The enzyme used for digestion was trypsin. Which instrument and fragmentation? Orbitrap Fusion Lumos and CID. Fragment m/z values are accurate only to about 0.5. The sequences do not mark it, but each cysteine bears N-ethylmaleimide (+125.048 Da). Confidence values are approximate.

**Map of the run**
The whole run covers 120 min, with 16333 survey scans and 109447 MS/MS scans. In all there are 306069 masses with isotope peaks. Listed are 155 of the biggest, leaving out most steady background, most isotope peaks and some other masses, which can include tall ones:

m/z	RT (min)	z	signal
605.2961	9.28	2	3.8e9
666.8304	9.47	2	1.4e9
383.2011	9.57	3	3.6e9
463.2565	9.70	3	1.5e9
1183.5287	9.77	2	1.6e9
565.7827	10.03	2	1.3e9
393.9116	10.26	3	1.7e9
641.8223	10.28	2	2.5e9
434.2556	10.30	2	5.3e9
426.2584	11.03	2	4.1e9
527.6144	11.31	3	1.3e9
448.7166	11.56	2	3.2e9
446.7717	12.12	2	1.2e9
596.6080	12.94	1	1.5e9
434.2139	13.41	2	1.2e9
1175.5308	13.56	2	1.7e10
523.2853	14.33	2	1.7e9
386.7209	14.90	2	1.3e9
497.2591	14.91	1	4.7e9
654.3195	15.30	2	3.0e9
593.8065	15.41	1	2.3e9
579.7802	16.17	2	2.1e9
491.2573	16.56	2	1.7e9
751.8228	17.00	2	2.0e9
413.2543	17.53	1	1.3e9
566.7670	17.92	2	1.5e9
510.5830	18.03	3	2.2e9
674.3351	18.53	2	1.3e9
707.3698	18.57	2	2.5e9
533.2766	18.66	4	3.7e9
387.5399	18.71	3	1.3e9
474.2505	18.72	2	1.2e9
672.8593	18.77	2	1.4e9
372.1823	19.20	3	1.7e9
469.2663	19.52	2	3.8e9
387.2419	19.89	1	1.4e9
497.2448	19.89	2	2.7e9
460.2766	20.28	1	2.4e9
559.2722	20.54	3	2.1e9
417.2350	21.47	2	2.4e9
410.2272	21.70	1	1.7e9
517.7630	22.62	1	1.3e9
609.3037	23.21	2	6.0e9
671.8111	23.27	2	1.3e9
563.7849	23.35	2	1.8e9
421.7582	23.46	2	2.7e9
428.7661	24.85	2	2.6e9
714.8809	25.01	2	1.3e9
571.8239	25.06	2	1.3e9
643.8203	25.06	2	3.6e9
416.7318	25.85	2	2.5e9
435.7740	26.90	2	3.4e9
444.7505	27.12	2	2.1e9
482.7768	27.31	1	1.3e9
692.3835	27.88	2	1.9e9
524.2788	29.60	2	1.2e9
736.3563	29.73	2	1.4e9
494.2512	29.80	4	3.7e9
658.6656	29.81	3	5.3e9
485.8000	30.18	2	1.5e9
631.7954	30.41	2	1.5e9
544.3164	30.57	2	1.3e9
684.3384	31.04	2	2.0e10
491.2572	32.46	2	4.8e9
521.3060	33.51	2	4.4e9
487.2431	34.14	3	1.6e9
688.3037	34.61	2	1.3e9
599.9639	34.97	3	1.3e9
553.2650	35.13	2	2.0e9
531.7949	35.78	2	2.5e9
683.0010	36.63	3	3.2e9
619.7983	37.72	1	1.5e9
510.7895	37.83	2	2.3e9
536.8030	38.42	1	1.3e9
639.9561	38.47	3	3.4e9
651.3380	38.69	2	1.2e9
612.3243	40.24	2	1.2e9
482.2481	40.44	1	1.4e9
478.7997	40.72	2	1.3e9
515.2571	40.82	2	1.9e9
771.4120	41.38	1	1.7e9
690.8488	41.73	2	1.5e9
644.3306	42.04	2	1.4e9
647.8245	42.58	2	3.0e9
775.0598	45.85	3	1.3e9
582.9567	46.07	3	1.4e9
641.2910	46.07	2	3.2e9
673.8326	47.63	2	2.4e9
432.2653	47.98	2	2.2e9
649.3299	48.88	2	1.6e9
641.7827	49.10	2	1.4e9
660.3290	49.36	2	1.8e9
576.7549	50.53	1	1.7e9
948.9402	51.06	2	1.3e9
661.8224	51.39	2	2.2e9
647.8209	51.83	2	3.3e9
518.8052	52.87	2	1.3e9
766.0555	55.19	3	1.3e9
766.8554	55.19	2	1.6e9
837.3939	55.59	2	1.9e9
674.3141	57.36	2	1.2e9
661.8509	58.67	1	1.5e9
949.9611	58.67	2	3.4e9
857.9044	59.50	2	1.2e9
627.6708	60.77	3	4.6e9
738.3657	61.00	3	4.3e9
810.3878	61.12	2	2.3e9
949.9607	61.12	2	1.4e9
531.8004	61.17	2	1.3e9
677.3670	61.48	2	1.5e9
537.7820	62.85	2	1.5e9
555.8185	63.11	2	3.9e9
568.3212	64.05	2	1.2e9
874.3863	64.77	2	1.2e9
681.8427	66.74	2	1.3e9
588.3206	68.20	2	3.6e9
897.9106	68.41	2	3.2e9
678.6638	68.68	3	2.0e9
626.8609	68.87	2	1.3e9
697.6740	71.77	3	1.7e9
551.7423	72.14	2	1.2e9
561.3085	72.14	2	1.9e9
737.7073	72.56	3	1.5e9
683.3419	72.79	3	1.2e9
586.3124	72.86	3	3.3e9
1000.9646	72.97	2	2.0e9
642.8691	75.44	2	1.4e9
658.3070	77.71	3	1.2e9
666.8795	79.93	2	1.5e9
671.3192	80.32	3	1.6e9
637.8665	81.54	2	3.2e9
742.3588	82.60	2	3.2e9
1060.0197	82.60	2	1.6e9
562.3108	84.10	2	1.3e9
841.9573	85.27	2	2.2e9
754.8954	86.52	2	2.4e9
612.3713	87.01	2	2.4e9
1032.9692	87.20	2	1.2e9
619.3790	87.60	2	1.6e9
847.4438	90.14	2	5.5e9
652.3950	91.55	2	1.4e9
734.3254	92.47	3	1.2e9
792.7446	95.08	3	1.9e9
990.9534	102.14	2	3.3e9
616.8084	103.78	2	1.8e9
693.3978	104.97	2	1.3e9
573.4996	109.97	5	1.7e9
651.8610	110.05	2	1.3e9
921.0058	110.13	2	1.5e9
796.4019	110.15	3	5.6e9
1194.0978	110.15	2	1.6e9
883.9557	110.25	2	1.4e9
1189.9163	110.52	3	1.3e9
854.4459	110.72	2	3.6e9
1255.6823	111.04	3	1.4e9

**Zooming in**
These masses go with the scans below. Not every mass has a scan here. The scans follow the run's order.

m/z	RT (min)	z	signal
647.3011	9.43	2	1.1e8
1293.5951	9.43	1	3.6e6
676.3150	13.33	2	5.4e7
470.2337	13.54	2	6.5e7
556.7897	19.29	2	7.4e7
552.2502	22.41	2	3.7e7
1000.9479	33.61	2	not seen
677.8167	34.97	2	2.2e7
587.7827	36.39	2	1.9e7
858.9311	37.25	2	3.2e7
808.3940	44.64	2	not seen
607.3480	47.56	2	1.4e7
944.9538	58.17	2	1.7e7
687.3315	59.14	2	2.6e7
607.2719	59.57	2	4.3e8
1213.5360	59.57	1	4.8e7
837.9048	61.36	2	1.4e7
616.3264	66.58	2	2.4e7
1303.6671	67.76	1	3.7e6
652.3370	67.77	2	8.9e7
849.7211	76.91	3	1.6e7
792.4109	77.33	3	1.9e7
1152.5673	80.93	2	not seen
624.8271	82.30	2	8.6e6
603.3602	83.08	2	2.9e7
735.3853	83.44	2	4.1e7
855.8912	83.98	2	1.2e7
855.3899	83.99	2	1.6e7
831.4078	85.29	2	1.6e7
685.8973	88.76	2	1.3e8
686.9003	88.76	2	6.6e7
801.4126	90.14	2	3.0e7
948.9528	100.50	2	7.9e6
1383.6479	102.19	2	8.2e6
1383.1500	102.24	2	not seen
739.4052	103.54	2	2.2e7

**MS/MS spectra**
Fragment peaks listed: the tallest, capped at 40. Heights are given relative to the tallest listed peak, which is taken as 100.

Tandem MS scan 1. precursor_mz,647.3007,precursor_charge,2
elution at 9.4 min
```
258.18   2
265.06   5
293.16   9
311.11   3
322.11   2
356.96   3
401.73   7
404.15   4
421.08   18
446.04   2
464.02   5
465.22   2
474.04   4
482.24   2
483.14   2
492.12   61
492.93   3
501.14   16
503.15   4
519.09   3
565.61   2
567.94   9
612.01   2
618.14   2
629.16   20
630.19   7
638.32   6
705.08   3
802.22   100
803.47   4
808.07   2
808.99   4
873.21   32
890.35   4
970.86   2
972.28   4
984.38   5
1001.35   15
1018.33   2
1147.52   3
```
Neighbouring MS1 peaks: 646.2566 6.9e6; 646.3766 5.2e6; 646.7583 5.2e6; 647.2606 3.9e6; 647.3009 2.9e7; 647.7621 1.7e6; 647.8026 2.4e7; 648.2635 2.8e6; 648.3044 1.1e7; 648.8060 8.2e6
Ions assigned: 503.15 (y4), 618.14 (y5 +D), 802.22 (y7 +PS), 401.73 (y7^2), 873.21 (y8 +A), 501.14 (y9^2 +Q), 293.16 (b2 +YE), 421.08 (b3 +Q), 492.12 (b4 +A), 890.35 (b8), 1018.33 (b9 +Q), 1147.52 (b10 +E), 258.18 (y2-H2O), 984.38 (y9-NH3), 474.04 (b4-H2O), 265.06 (a2), 464.02 (a4), 1001.35 (y9 or b9-NH3), 638.32 (precursor-H2O^2), 492.93 (b4 iso1)
Ranking: {"YEQAPSDVQEK": "high, 99%"}

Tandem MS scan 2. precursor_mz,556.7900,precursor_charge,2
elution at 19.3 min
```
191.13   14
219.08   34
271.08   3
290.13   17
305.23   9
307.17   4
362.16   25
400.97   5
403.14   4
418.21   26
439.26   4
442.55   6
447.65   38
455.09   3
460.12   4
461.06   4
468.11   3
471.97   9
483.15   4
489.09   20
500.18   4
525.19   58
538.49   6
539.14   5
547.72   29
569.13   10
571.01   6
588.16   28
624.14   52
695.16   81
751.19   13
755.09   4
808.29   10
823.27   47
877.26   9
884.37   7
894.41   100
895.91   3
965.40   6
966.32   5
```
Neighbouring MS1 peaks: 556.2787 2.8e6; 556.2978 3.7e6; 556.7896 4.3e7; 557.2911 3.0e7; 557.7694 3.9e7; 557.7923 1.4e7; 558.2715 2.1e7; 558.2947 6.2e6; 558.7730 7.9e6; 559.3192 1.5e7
Ions assigned: 305.23 (y3 +SAK), 362.16 (y4 +G), 525.19 (y5 +Y), 624.14 (y6 +V), 695.16 (y7 +A), 823.27 (y8 +Q), 894.41 (y9 +A), 447.65 (y9^2), 965.40 (y10 +A), 483.15 (y10^2), 219.08 (b2 +FA), 290.13 (b3 +A), 418.21 (b4 +Q), 489.09 (b5 +A), 588.16 (b6 +V), 751.19 (b7 +Y), 808.29 (b8 +G), 403.14 (y8-H2O^2), 400.97 (b4-NH3), 471.97 (b5-NH3), 191.13 (a2), 877.26 (b9-H2O or y9-NH3), 547.72 (precursor-H2O^2)
Ranking: {"FAAQAVYGSAK": "high, 99%"}

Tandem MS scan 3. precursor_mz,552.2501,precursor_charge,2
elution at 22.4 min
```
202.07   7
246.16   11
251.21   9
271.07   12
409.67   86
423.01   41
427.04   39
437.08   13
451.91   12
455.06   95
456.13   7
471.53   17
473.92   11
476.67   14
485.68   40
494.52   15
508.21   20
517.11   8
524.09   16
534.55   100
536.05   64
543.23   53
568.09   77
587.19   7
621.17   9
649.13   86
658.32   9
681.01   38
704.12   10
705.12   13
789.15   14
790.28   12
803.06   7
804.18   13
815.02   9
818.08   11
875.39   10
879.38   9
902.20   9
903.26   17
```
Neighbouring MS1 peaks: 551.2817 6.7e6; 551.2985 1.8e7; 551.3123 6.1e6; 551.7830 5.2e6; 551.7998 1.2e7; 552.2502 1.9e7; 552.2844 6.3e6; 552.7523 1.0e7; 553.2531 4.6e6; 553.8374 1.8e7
Ions assigned: 271.07 (y2 +HD), 455.06 (y4 +PS), 568.09 (y5 +L), 681.01 (y6 +I), 409.67 (y7^2 +H), 524.09 (y8^2 +C), 423.01 (b3 +GCH), 536.05 (b4 +I), 649.13 (b5 +L), 485.68 (b8^2 +PSH), 621.17 (a5), 543.23 (precursor-H2O^2), 456.13 (y4 iso1)
Ranking: {"GCHILPSHD": "high, 99%"}

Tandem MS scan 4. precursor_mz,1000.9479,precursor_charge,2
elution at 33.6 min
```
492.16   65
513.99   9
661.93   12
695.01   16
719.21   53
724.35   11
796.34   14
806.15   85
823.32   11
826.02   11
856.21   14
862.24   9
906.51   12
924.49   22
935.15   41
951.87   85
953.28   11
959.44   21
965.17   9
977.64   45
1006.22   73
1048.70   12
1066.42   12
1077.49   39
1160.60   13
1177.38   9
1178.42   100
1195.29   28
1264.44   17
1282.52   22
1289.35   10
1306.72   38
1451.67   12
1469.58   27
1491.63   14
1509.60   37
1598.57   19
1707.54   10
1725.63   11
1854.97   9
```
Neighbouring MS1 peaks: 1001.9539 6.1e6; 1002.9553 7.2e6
Ions assigned: 492.16 (y4), 661.93 (y6 +AV), 719.21 (y7 +G), 806.15 (y8 +S), 935.15 (y9 +E), 1006.22 (y10 +A), 1077.49 (y11 +A), 1178.42 (y12 +T), 1306.72 (y13 +Q), 1469.58 (y14 +Y), 1598.57 (y15 +E), 856.21 (y16^2 +I), 695.01 (b6), 823.32 (b7 +Q), 924.49 (b8 +T), 1066.42 (b10 +AA), 1195.29 (b11 +E), 1282.52 (b12 +S), 1509.60 (b15 +GAV), 1725.63 (b17 +SE), 1289.35 (y13-NH3), 1451.67 (y14-H2O), 513.99 (b5-H2O), 1177.38 (b11-H2O), 1264.44 (b12-H2O), 1491.63 (b15-H2O), 1707.54 (b17-H2O)
Ranking: {"SDSIEYQTAAESGAVSEEK": "high, 99%"}

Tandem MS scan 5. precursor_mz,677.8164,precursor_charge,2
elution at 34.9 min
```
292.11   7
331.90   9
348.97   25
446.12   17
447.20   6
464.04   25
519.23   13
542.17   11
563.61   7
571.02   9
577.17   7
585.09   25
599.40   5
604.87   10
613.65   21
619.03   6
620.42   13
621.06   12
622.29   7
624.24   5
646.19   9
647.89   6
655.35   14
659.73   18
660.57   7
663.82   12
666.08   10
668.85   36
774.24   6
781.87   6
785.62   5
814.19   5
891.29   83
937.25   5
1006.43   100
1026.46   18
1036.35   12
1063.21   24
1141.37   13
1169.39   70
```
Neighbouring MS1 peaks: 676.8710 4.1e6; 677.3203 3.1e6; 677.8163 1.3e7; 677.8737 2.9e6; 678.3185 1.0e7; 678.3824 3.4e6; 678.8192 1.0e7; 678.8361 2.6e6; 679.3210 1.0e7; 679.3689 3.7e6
Ions assigned: 519.23 (y5), 666.08 (y6 +F), 891.29 (y8 +PQ), 1006.43 (y9 +D), 1169.39 (y10 +Y), 585.09 (y10^2), 348.97 (b3 +NAY), 464.04 (b4 +D), 937.25 (b8), 1036.35 (b9 +V), 331.90 (b3-NH3), 446.12 (b4-H2O or y8^2), 668.85 (precursor-H2O^2)
Ranking: {"NAYDPQFTVDGK": "high, 99%"}

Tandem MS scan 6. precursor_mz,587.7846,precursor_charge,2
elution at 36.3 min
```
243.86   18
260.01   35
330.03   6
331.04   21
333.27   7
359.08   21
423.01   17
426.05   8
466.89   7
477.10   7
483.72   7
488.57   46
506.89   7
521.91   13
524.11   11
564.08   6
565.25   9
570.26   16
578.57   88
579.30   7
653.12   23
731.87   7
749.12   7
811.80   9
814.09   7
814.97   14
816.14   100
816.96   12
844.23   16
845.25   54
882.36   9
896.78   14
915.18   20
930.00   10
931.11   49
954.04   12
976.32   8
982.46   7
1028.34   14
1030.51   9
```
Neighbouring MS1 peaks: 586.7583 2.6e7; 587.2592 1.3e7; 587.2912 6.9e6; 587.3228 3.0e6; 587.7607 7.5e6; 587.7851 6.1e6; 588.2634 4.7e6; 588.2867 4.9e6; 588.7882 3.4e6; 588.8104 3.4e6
Ions assigned: 423.01 (y3 +YLK), 524.11 (y4 +T), 653.12 (y5 +E), 816.14 (y6 +Y), 1030.51 (y8 +DV), 359.08 (b4), 521.91 (b5 +Y), 1028.34 (b9), 331.04 (a4), 260.01 (y2 or b3), 915.18 (b8 or y7), 578.57 (precursor-H2O^2), 816.96 (y6 iso1)
Ranking: {"SGDVYETYLK": "high, 99%"}

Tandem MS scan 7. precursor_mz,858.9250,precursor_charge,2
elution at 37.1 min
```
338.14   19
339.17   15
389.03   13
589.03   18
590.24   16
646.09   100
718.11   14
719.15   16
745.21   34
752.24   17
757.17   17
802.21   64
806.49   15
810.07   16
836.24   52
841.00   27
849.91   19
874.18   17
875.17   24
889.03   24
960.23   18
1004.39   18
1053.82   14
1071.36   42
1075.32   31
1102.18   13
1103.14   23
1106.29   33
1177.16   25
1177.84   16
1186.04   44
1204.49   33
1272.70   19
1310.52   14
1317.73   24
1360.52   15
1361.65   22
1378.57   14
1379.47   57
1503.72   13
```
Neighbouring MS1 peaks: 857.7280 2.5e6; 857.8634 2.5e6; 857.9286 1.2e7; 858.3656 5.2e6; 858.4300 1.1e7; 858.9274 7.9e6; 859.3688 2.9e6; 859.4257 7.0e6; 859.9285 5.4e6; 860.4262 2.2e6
Ions assigned: 389.03 (y4), 589.03 (y6 +TV), 646.09 (y7 +G), 745.21 (y8 +V), 802.21 (y9 +G), 889.03 (y10 +S), 960.23 (y11 +A), 1075.32 (y12 +N[Deamidated]), 1204.49 (y13 +E), 1503.72 (y16 +GEI), 752.24 (y16^2), 757.17 (b7), 1071.36 (b11), 810.07 (b8-H2O), 1310.52 (b14-H2O), 849.91 (precursor-H2O^2)
Ranking: {"NVGEIEN[Deamidated]ASGVGTVGNAK": "high, 99%"}

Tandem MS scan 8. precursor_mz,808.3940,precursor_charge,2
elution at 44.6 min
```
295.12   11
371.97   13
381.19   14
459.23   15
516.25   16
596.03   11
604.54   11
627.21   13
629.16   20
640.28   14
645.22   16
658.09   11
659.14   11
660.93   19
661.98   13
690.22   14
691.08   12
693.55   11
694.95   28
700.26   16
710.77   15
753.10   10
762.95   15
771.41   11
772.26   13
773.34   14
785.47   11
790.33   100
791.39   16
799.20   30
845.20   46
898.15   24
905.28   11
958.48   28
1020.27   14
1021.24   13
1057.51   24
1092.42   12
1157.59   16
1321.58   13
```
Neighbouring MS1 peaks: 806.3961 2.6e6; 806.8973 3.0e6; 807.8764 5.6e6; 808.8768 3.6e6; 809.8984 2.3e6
Ions assigned: 459.23 (y4), 516.25 (y5 +G), 845.20 (y8 +SEL), 958.48 (y9 +I), 1057.51 (y10 +V), 658.09 (b6), 771.41 (b7 +I), 1157.59 (b11), 640.28 (b6-H2O), 799.20 (precursor-H2O^2)
Ranking: {"ENEGEVISELGSPQK": "high, 99%"}

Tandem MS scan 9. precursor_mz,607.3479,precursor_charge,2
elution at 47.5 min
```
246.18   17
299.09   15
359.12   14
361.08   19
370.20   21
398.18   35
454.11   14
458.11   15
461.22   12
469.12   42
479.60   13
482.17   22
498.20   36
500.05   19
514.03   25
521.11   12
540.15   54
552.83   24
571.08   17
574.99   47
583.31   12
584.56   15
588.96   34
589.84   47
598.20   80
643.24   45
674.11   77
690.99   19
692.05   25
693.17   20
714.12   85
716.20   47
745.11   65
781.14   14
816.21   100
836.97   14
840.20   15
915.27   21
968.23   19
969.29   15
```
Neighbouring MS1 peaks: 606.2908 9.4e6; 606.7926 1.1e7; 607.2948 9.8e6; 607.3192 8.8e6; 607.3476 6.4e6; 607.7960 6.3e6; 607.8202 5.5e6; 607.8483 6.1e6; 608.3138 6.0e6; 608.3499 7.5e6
Ions assigned: 246.18 (y2 +AR), 359.12 (y3 +L), 458.11 (y4 +V), 643.24 (y6 +GQ), 714.12 (y7 +A), 500.05 (b5), 571.08 (b6 +A), 968.23 (b10), 482.17 (b5-H2O), 598.20 (precursor-H2O^2)
Ranking: {"EITGVAGQVLAR": "medium, 65%"}

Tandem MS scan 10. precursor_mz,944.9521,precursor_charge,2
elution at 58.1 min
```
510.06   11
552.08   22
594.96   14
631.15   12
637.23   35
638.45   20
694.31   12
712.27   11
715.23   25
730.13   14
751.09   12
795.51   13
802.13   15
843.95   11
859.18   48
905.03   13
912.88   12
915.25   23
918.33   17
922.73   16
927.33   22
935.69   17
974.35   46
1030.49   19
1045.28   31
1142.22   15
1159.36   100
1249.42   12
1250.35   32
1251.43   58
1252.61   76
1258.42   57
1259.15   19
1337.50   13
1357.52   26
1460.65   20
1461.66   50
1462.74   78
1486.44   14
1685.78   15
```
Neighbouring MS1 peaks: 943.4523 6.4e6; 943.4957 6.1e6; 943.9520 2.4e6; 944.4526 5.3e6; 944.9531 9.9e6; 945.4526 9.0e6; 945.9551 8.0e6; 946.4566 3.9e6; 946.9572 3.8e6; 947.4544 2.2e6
Ions assigned: 552.08 (y5), 715.23 (y6 +Y), 802.13 (y7 +S), 859.18 (y8 +G), 974.35 (y9 +D), 1045.28 (y10 +A), 1159.36 (y11 +N), 1258.42 (y12 +V), 1357.52 (y13 +V), 1486.44 (y14 +E), 843.95 (y16^2 +SI), 631.15 (b6), 730.13 (b7 +V), 915.25 (b9 +NA), 1030.49 (b10 +D), 1337.50 (b13 +GSY), 1685.78 (b16 +SFN), 712.27 (b7-H2O), 935.69 (precursor-H2O^2)
Ranking: {"TTSIEVVNADGSYSFNGK": "high, 99%"}

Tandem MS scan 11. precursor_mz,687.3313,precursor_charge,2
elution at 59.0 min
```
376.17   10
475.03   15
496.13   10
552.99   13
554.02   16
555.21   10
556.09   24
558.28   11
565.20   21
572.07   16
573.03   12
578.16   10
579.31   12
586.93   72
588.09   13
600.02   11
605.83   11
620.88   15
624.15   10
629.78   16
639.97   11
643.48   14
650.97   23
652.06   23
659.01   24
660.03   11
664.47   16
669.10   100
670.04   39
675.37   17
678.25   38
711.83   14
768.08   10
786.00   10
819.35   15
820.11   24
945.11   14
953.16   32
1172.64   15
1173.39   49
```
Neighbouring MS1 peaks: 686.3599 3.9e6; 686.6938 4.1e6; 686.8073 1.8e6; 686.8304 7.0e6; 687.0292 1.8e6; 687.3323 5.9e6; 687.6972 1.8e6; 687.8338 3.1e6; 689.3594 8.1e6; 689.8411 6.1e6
Ions assigned: 496.13 (y3 +YWK), 558.28 (y9^2), 1172.64 (y10 +G), 586.93 (y10^2), 643.48 (y11^2 +I), 678.25 (precursor-H2O^2)
Ranking: {"SIGYGNDLGYWK as its M+1 isotope": "low, 60%"}

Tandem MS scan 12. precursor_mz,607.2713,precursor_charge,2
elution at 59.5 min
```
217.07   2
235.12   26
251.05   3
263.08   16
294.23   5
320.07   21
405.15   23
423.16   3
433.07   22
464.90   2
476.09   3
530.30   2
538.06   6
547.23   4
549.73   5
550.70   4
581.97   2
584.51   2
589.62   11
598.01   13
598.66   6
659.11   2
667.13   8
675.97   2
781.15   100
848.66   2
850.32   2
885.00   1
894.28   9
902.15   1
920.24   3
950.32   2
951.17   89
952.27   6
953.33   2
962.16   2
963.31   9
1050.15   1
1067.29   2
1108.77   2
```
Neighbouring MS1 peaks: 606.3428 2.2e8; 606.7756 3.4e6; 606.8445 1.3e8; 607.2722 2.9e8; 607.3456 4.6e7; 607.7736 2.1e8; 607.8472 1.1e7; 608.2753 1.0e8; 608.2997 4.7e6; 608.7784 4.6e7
Ions assigned: 294.23 (y2 +FK), 423.16 (y3 +E), 538.06 (y4 +D), 667.13 (y5 +E), 781.15 (y6 +N), 894.28 (y7 +I), 951.17 (y8 +G), 476.09 (y8^2), 549.73 (y9^2 +F), 263.08 (b2 +DF), 320.07 (b3 +G), 433.07 (b4 +I), 547.23 (b5 +N), 920.24 (b8 +EDE), 1067.29 (b9 +F), 659.11 (b6-NH3), 235.12 (a2), 405.15 (a4 or y3-H2O), 598.01 (precursor-H2O^2), 952.27 (y8 iso1)
Ranking: {"DFGINEDEFK": "high, 99%"}

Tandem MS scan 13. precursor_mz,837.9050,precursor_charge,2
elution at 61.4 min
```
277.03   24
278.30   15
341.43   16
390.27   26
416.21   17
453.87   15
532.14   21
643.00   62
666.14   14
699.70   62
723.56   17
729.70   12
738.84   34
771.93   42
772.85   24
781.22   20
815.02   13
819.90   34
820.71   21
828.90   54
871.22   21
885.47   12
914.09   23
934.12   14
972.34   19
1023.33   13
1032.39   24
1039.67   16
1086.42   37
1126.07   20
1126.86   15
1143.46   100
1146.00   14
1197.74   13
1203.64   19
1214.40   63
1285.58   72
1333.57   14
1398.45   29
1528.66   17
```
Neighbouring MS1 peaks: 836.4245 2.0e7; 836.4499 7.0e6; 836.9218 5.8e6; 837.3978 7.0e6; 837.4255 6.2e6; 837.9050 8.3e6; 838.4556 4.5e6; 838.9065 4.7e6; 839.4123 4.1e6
Ions assigned: 643.00 (y5), 771.93 (y6 +E), 871.22 (y7 +V), 972.34 (y8 +T), 1086.42 (y9 +N), 1143.46 (y10 +G), 1214.40 (y11 +A), 1285.58 (y12 +A), 1398.45 (y13 +L), 699.70 (y13^2), 781.22 (y14^2 +Y), 277.03 (b2 +LY), 390.27 (b3 +L), 532.14 (b5 +AA), 1032.39 (b10), 1528.66 (b14), 885.47 (b9-H2O), 828.90 (precursor-H2O^2), 772.85 (y6 iso1)
Ranking: {"LYLAAGNTVESYDMK": "high, 99%"}

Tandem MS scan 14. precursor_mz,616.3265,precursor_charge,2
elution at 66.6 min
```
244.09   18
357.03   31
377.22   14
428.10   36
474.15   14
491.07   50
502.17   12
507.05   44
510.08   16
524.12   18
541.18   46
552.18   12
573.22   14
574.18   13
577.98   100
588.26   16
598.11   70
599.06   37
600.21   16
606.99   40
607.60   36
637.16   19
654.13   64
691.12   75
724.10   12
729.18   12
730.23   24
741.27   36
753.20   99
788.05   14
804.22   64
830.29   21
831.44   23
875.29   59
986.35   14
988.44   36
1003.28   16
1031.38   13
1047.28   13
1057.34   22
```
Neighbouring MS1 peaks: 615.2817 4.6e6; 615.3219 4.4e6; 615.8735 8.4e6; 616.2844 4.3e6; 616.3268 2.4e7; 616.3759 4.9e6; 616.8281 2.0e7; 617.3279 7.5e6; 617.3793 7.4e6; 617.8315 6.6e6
Ions assigned: 377.22 (y3 +MAR), 491.07 (y4 +N), 577.98 (y5 +S), 691.12 (y6 +I), 804.22 (y7 +L), 875.29 (y8 +A), 988.44 (y9 +L), 244.09 (b2 +NE), 357.03 (b3 +L), 428.10 (b4 +A), 541.18 (b5 +L), 654.13 (b6 +I), 741.27 (b7 +S), 986.35 (b9 +NM), 1057.34 (b10 +A), 474.15 (y4-NH3), 524.12 (b5-NH3), 637.16 (b6-NH3), 606.99 (precursor-H2O^2)
Ranking: {"NELALISNMAR": "high, 99%"}

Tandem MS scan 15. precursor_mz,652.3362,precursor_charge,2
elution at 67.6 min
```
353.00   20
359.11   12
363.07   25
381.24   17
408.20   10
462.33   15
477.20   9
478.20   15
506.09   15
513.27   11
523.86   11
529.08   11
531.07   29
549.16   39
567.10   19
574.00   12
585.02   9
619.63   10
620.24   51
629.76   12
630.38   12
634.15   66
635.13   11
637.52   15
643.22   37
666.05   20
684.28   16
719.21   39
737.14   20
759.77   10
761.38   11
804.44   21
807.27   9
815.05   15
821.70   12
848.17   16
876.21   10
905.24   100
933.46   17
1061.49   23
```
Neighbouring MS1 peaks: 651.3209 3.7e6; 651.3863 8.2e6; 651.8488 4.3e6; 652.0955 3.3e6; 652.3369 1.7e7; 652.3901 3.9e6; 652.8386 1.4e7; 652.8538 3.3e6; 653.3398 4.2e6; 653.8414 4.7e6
Ions assigned: 363.07 (y3 +MGR), 462.33 (y4 +V), 549.16 (y5 +S), 620.24 (y6 +A), 719.21 (y7 +V), 848.17 (y8 +E), 905.24 (y9 +G), 1061.49 (y11 +GV), 585.02 (b6), 684.28 (b7 +V), 381.24 (b4-H2O), 567.10 (b6-H2O), 737.14 (b8-H2O), 531.07 (y5-H2O or y11^2), 643.22 (precursor-H2O^2)
Ranking: {"EIGVGEVASVMGR": "high, 99%"}

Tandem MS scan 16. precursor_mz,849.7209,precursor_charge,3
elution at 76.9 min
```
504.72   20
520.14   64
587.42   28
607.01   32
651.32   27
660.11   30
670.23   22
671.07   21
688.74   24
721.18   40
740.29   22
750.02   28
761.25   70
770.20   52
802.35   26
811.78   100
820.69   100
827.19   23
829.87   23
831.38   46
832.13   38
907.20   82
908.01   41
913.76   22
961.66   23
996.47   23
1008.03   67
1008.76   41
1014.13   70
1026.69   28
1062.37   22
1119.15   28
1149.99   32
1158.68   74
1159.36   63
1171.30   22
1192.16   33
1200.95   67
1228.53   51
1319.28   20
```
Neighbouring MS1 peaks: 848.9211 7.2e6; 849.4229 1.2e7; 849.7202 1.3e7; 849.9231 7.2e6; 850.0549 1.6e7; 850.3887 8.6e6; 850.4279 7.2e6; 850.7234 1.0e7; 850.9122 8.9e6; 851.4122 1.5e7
Ions assigned: 520.14 (y4), 607.01 (y5 +S), 721.18 (y6 +N), 907.20 (y8 +GE), 1008.03 (y9 +T), 504.72 (y9^2), 1171.30 (y10 +Y), 1228.53 (y11 +G), 1026.69 (y18^2), 1158.68 (y20^2 +TY), 1319.28 (b11), 660.11 (b11^2), 688.74 (b12^2 +G), 770.20 (b13^2 +Y), 820.69 (b14^2 +T), 913.76 (b16^2 +GE), 1014.13 (b18^2 +NS), 1119.15 (b20^2 +PL), 1200.95 (b21^2 +Y), 670.23 (y12-H2O^2), 651.32 (b11-H2O^2), 761.25 (b13-H2O^2), 811.78 (b14-H2O^2), 961.66 (b17-H2O^2), 908.01 (y8 iso1)
Ranking: {"VMTYDLHGSWEGYTGENSPLYK": "high, 99%"}

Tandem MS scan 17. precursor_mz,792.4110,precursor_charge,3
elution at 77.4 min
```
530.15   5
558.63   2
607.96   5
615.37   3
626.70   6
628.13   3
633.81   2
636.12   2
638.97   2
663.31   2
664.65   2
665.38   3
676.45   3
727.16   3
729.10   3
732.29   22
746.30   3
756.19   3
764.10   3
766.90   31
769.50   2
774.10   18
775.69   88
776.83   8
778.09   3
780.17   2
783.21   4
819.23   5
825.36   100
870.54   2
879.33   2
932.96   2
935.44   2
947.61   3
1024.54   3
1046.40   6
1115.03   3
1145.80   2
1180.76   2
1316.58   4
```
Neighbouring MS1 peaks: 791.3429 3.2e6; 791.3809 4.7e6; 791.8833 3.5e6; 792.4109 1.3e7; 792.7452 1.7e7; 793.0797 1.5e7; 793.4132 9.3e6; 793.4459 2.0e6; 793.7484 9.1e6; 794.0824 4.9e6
Ions assigned: 732.29 (y6), 819.23 (y7 +S), 1046.40 (y9 +QV), 1316.58 (y12 +GNV), 775.69 (y14^2 +PH), 825.36 (b7), 558.63 (b10^2 +PHG), 665.38 (b12^2 +NV), 935.44 (b17^2), 1115.03 (b20^2 +ETE), 766.90 (y14-H2O^2)
Ranking: {"[Gln->pyro-Glu]-QLTLDRDPHGNVQVSLIETEK": "high, 99%"}

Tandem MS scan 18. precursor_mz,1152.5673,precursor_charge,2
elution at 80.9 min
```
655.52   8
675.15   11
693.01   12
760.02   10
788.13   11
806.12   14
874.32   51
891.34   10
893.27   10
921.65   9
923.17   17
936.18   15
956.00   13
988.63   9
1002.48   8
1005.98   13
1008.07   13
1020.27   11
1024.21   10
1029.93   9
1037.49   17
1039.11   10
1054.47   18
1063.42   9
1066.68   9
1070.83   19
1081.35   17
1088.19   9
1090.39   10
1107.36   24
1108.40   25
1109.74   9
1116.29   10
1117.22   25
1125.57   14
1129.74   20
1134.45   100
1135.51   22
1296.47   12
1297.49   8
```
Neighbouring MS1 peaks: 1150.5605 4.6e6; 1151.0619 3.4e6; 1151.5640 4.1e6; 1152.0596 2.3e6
Ions assigned: -
Ranking: no peptide assigned

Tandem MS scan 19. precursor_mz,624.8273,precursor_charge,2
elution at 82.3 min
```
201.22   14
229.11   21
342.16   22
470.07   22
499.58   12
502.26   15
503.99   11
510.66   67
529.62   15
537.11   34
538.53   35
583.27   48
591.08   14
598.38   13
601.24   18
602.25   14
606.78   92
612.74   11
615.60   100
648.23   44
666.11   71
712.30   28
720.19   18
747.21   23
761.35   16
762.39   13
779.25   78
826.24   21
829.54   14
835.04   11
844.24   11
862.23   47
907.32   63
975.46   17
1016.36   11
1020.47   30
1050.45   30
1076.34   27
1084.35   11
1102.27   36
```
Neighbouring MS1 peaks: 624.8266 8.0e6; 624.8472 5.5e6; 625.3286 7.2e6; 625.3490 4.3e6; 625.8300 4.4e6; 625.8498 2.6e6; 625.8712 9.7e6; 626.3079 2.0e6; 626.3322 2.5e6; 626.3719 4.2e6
Ions assigned: 537.11 (y4), 666.11 (y5 +E), 779.25 (y6 +L), 907.32 (y7 +Q), 1020.47 (y8 +L), 510.66 (y8^2), 229.11 (b2 +DL), 342.16 (b3 +L), 470.07 (b4 +Q), 583.27 (b5 +L), 712.30 (b6 +E), 826.24 (b7 +N), 1102.27 (b9 +FE), 761.35 (y6-H2O), 1084.35 (b9-H2O), 615.60 (precursor-H2O^2)
Ranking: {"DLLQLENFEK": "high, 99%"}

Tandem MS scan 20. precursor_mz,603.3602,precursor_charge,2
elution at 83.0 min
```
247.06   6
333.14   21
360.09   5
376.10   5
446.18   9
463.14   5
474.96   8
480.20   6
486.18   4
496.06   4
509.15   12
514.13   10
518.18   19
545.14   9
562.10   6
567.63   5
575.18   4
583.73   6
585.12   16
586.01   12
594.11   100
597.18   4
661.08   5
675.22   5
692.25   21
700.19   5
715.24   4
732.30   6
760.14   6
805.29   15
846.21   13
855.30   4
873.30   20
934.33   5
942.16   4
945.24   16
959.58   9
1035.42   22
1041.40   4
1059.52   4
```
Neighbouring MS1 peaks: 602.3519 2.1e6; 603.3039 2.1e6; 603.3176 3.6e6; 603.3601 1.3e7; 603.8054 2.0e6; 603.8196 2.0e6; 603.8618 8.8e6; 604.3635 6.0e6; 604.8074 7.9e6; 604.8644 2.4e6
Ions assigned: 333.14 (y3 +SVK), 446.18 (y4 +L), 545.14 (y5 +V), 692.25 (y6 +F), 805.29 (y7 +I), 934.33 (y8 +E), 1035.42 (y9 +T), 518.18 (y9^2), 514.13 (b5), 661.08 (b6 +F), 760.14 (b7 +V), 873.30 (b8 +L), 1059.52 (b10 +SV), 675.22 (y6-NH3), 509.15 (y9-H2O^2), 496.06 (b5-H2O), 855.30 (b8-H2O), 1041.40 (b10-H2O), 486.18 (a5), 732.30 (a7), 594.11 (precursor-H2O^2)
Ranking: {"VATEIFVLSVK": "high, 99%"}

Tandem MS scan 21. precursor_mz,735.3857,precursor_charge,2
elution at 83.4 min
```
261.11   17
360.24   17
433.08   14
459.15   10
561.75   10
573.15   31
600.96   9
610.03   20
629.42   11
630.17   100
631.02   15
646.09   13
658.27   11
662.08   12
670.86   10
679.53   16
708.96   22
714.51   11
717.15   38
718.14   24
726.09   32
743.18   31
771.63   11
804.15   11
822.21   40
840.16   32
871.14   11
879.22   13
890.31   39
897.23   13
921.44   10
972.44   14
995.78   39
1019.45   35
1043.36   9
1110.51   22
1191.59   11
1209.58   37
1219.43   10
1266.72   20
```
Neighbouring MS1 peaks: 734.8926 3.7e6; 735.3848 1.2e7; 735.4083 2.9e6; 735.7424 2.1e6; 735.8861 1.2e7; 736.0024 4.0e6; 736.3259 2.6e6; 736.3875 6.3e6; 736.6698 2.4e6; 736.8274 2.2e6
Ions assigned: 261.11 (y3 +GGK), 360.24 (y4 +V), 459.15 (y5 +V), 573.15 (y6 +N), 630.17 (y7 +G), 743.18 (y8 +L), 890.31 (y9 +F), 1019.45 (y10 +E), 1219.43 (y12 +TV), 840.16 (b7), 897.23 (b8 +G), 1110.51 (b10 +NV), 1209.58 (b11 +V), 1266.72 (b12 +G), 433.08 (b4-H2O), 822.21 (b7-H2O), 879.22 (b8-H2O), 1191.59 (b11-H2O), 726.09 (precursor-H2O^2), 631.02 (y7 iso1)
Ranking: {"SYTVEFLGNVVGGK": "high, 99%"}

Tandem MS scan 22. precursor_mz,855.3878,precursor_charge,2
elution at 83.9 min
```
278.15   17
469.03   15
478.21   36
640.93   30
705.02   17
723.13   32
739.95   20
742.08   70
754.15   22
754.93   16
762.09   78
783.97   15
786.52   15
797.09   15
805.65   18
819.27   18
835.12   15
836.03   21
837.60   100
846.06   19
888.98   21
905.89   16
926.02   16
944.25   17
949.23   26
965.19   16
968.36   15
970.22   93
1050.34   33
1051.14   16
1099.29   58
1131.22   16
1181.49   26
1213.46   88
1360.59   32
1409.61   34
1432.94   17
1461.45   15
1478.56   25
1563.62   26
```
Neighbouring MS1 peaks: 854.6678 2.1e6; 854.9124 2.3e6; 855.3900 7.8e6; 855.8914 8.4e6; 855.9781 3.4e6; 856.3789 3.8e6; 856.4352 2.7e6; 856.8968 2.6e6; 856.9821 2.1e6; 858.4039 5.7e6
Ions assigned: 278.15 (y2 +MK), 478.21 (y4 +AE), 640.93 (y5 +Y), 742.08 (y6 +T), 970.22 (y8 +LD), 1099.29 (y9 +E), 1213.46 (y10 +N), 1360.59 (y11 +F), 762.09 (y12^2 +Y), 805.65 (y13^2 +S), 739.95 (b6), 968.36 (b8 +LD), 1563.62 (b13), 723.13 (b6-NH3), 835.12 (b7-H2O), 469.03 (a4), 846.06 (precursor-H2O^2)
Ranking: {"VSYFNELDTYAEMK": "high, 99%"}

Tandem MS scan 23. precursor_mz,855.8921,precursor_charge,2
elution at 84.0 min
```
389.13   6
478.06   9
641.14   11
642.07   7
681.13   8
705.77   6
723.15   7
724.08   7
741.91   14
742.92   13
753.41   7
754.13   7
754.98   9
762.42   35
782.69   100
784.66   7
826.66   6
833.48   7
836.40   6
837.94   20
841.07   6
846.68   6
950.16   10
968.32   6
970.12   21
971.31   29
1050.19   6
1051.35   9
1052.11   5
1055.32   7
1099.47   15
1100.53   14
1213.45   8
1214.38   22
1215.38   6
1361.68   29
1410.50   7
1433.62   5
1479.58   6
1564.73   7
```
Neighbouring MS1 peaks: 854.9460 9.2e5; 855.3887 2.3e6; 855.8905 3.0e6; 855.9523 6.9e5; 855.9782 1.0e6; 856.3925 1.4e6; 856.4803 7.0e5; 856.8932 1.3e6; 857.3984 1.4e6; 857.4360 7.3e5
Ions assigned: 478.06 (y4), 641.14 (y5 +Y), 741.91 (y6 +T), 970.12 (y8 +LD), 1099.47 (y9 +E), 1213.45 (y10 +N), 762.42 (y12^2 +YF), 968.32 (b8), 389.13 (y3-H2O), 724.08 (y6-H2O), 753.41 (y12-H2O^2), 723.15 (b6-NH3), 836.40 (b7-NH3), 950.16 (b8-H2O), 1051.35 (b9-H2O), 1214.38 (b10-H2O)
Ranking: {"VSYFNELDTYAEMK as its M+1 isotope": "high, 99%"}

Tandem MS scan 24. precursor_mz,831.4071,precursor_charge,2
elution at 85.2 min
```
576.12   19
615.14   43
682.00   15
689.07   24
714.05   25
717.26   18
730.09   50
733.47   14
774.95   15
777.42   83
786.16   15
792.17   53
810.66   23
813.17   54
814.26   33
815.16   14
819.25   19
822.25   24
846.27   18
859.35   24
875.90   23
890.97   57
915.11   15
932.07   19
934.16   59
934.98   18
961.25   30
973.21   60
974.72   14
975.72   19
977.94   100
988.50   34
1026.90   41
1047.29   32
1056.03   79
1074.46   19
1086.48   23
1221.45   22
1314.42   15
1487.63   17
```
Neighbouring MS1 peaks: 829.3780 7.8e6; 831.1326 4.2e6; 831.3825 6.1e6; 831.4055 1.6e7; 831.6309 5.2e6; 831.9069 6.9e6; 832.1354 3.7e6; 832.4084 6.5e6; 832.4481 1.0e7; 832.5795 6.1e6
Ions assigned: 615.14 (y5), 730.09 (y6 +D), 859.35 (y7 +E), 973.21 (y8 +N), 1086.48 (y9 +L), 1314.42 (y11 +DL), 714.05 (y12^2 +L), 576.12 (b5), 689.07 (b6 +L), 932.07 (b8 +NE), 1047.29 (b9 +D), 1487.63 (b13), 786.16 (b7-NH3), 822.25 (precursor-H2O^2)
Ranking: {"AYLDLLNEDPEDVR": "high, 99%"}

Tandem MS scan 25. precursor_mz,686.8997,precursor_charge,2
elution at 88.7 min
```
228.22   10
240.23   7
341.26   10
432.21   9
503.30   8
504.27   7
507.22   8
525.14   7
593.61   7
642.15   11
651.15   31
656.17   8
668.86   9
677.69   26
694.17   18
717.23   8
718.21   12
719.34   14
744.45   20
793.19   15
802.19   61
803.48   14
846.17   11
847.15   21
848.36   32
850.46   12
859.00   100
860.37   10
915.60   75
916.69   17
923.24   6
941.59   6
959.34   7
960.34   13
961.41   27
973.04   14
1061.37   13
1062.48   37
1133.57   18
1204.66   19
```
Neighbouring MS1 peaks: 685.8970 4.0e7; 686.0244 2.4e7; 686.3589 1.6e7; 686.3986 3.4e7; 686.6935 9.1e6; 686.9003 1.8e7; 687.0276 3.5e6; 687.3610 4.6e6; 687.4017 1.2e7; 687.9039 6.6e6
Ions assigned: 432.21 (y4), 503.30 (y5 +A), 717.23 (y7 +TL), 959.34 (y9 +LE), 240.23 (b3 +APA), 525.14 (b6 +ATL), 941.59 (y9-H2O), 507.22 (b6-H2O), 850.46 (b9-H2O)
Ranking: {"APAATLETLATALK as its M+2 isotope": "medium, 80%"}

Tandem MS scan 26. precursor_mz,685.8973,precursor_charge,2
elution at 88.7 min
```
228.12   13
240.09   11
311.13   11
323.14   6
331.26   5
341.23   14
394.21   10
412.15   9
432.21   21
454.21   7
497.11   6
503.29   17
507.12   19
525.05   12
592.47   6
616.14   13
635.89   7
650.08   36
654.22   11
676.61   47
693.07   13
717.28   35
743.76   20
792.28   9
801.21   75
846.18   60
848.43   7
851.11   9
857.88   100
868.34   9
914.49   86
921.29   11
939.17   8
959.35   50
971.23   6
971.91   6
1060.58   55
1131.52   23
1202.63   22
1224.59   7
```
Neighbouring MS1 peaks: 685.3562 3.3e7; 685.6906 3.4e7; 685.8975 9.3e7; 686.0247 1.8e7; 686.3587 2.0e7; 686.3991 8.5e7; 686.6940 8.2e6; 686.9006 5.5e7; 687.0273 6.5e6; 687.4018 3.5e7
Ions assigned: 331.26 (y3 +ALK), 432.21 (y4 +T), 503.29 (y5 +A), 616.14 (y6 +L), 717.28 (y7 +T), 846.18 (y8 +E), 959.35 (y9 +L), 1060.58 (y10 +T), 1131.52 (y11 +A), 1202.63 (y12 +A), 650.08 (y13^2 +P), 240.09 (b3 +APA), 311.13 (b4 +A), 412.15 (b5 +T), 525.05 (b6 +L), 654.22 (b7 +E), 868.34 (b9 +TL), 939.17 (b10 +A), 1224.59 (b13 +TAL), 394.21 (b5-H2O), 507.12 (b6-H2O), 921.29 (b10-H2O), 497.11 (a6), 676.61 (precursor-H2O^2)
Ranking: {"APAATLETLATALK": "high, 99%"}

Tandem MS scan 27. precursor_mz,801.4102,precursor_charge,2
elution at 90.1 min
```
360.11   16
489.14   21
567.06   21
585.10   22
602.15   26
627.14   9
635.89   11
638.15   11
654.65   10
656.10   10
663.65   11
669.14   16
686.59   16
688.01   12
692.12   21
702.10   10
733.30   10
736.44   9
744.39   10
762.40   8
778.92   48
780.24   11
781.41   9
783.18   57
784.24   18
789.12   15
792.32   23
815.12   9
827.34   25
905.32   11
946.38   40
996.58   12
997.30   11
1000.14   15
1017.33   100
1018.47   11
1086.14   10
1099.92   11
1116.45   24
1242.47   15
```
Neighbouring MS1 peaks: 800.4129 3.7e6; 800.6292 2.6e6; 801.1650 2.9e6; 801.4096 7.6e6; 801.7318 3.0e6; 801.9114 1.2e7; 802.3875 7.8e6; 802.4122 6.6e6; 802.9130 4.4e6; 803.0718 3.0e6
Ions assigned: 360.11 (y3 +GQR), 489.14 (y4 +E), 602.15 (y5 +L), 946.38 (y8 +MNV), 1017.33 (y9 +A), 1116.45 (y10 +V), 663.65 (y12^2 +PL), 585.10 (b6), 656.10 (b7 +A), 1242.47 (b12), 567.06 (b6-H2O), 638.15 (b7-H2O), 792.32 (precursor-H2O^2), 1018.47 (y9 iso1)
Ranking: {"MSGPLVAMNVLEGQR": "high, 99%"}

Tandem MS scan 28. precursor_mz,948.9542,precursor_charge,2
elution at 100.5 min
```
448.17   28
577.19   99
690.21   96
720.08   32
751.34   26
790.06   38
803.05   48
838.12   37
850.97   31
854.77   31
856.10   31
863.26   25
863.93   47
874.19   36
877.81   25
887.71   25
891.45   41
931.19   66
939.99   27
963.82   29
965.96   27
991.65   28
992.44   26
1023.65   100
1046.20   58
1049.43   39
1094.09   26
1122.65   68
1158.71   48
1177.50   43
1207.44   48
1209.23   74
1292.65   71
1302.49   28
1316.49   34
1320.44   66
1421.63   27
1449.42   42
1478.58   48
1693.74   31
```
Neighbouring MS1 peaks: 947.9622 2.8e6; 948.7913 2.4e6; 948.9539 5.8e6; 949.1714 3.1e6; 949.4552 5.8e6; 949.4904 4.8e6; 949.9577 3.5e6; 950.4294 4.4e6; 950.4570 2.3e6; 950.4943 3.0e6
Ions assigned: 448.17 (y4), 577.19 (y5 +E), 690.21 (y6 +I), 803.05 (y7 +I), 931.19 (y8 +Q), 1046.20 (y9 +D), 1177.50 (y10 +M), 1292.65 (y11 +D), 1421.63 (y12 +E), 1478.58 (y13 +G), 790.06 (y14^2 +T), 863.93 (y15^2 +F), 720.08 (b7), 850.97 (b8 +M), 965.96 (b9 +D), 1094.09 (b10 +Q), 1207.44 (b11 +I), 1320.44 (b12 +I), 1449.42 (b13 +E), 1302.49 (b12-H2O), 939.99 (precursor-H2O^2)
Ranking: {"VAFTGEDMDQIIETATR": "high, 99%"}

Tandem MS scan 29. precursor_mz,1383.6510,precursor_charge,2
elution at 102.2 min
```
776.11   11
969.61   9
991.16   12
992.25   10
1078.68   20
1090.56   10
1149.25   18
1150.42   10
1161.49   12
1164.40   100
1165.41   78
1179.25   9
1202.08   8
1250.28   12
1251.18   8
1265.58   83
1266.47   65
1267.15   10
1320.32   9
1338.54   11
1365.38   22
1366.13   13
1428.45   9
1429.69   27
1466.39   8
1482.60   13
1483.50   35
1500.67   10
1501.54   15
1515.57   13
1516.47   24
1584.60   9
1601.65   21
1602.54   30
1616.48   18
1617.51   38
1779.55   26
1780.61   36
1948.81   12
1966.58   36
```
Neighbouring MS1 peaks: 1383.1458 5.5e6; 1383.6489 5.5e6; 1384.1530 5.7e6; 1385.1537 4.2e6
Ions assigned: 776.11 (y7), 1164.40 (y10 +PYQ), 1265.58 (y11 +T), 1428.45 (y12 +Y), 1515.57 (y13 +S), 1616.48 (y14 +T), 1779.55 (y15 +Y), 1149.25 (b9), 1250.28 (b10 +T), 1500.67 (b12 +SY), 1601.65 (b13 +T), 1320.32 (b11-NH3), 1482.60 (b12-H2O), 1483.50 (b12-NH3), 1584.60 (b13-NH3), 1150.42 (b9 iso1), 1165.41 (y10 iso1), 1251.18 (b10 iso1), 1266.47 (y11 iso1)
Ranking: {"NVFENPVWYTSYTPYQTEVSQGR as its M+1 isotope": "medium, 70%", "NVFENPVWYTSYTPYQ[Deamidated]TEVSQGR": "very low, 15%", "NVFENPVWYTSYTPYQTEVSQ[Deamidated]GR": "very low, 5%"}
The extra dalton could be deamidation or an isotope peak.

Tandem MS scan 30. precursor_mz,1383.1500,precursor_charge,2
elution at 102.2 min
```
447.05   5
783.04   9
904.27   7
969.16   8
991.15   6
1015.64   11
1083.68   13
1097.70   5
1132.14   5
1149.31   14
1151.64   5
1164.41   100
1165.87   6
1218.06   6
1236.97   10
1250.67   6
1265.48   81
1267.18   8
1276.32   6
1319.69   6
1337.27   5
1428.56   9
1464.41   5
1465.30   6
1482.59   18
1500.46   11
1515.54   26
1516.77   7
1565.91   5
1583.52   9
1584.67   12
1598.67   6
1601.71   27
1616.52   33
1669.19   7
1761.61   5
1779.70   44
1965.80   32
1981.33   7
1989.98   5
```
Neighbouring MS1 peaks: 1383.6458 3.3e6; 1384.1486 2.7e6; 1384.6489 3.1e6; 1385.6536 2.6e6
Ions assigned: 447.05 (y4), 904.27 (y8), 1164.41 (y10 +PY), 1265.48 (y11 +T), 1428.56 (y12 +Y), 1515.54 (y13 +S), 1616.52 (y14 +T), 1779.70 (y15 +Y), 1965.80 (y16 +W), 1276.32 (y21^2), 1149.31 (b9), 1500.46 (b12 +TSY), 1601.71 (b13 +T), 1598.67 (y14-H2O), 1761.61 (y15-H2O), 969.16 (b8-NH3), 1482.59 (b12-H2O), 1583.52 (b13-H2O), 1584.67 (b13-NH3)
Ranking: {"NVFENPVWYTSYTPYQTEVSQGR": "high, 99%"}

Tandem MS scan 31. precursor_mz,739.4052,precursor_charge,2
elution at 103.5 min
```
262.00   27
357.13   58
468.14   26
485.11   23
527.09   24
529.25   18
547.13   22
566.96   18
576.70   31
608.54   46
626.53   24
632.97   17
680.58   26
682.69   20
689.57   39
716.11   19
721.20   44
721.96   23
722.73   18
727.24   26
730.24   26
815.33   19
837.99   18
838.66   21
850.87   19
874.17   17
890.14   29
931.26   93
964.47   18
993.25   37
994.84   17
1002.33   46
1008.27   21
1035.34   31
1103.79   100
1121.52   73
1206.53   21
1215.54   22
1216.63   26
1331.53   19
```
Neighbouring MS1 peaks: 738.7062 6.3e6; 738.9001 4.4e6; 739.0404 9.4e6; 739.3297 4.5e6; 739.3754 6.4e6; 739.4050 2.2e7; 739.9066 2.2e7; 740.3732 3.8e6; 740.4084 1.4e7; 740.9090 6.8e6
Ions assigned: 357.13 (y3 +PLK), 485.11 (y4 +Q), 727.24 (y6 +EL), 874.17 (y7 +F), 931.26 (y8 +G), 1002.33 (y9 +A), 1103.79 (y10 +T), 1216.63 (y11 +I), 608.54 (y11^2), 262.00 (b2 +FN), 547.13 (b5 +ITA), 993.25 (b9), 1121.52 (b10 +Q), 1331.53 (b12 +PL), 468.14 (y4-NH3), 529.25 (b5-H2O), 730.24 (precursor-H2O^2)
Ranking: {"FNITAGFELQPLK": "high, 99%"}

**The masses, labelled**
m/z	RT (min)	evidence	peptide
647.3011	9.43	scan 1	YEQAPSDVQEK
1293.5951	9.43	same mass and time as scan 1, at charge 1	YEQAPSDVQEK
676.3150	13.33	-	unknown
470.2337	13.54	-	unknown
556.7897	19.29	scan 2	FAAQAVYGSAK
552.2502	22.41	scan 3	GCHILPSHD
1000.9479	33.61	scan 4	SDSIEYQTAAESGAVSEEK
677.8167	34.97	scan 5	NAYDPQFTVDGK
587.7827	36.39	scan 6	SGDVYETYLK
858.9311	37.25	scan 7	NVGEIEN[Deamidated]ASGVGTVGNAK
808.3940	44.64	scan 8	ENEGEVISELGSPQK
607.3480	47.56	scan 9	EITGVAGQVLAR (uncertain)
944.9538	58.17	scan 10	TTSIEVVNADGSYSFNGK
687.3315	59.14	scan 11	SIGYGNDLGYWK as its M+1 isotope (uncertain)
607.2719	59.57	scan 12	DFGINEDEFK
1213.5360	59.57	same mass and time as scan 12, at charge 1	DFGINEDEFK
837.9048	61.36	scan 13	LYLAAGNTVESYDMK
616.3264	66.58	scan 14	NELALISNMAR
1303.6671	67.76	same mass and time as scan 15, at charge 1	EIGVGEVASVMGR
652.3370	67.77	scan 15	EIGVGEVASVMGR
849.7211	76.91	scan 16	VMTYDLHGSWEGYTGENSPLYK
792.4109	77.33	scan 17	[Gln->pyro-Glu]-QLTLDRDPHGNVQVSLIETEK
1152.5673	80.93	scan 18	unknown
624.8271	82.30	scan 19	DLLQLENFEK
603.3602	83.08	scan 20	VATEIFVLSVK
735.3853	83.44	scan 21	SYTVEFLGNVVGGK
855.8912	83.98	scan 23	VSYFNELDTYAEMK as its M+1 isotope
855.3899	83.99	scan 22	VSYFNELDTYAEMK
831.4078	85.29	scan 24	AYLDLLNEDPEDVR
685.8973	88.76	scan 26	APAATLETLATALK
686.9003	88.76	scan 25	APAATLETLATALK as its M+2 isotope (uncertain)
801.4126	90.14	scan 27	MSGPLVAMNVLEGQR
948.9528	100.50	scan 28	VAFTGEDMDQIIETATR
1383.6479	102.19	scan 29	NVFENPVWYTSYTPYQTEVSQGR as its M+1 isotope (uncertain)
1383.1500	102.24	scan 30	NVFENPVWYTSYTPYQTEVSQGR
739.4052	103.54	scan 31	FNITAGFELQPLK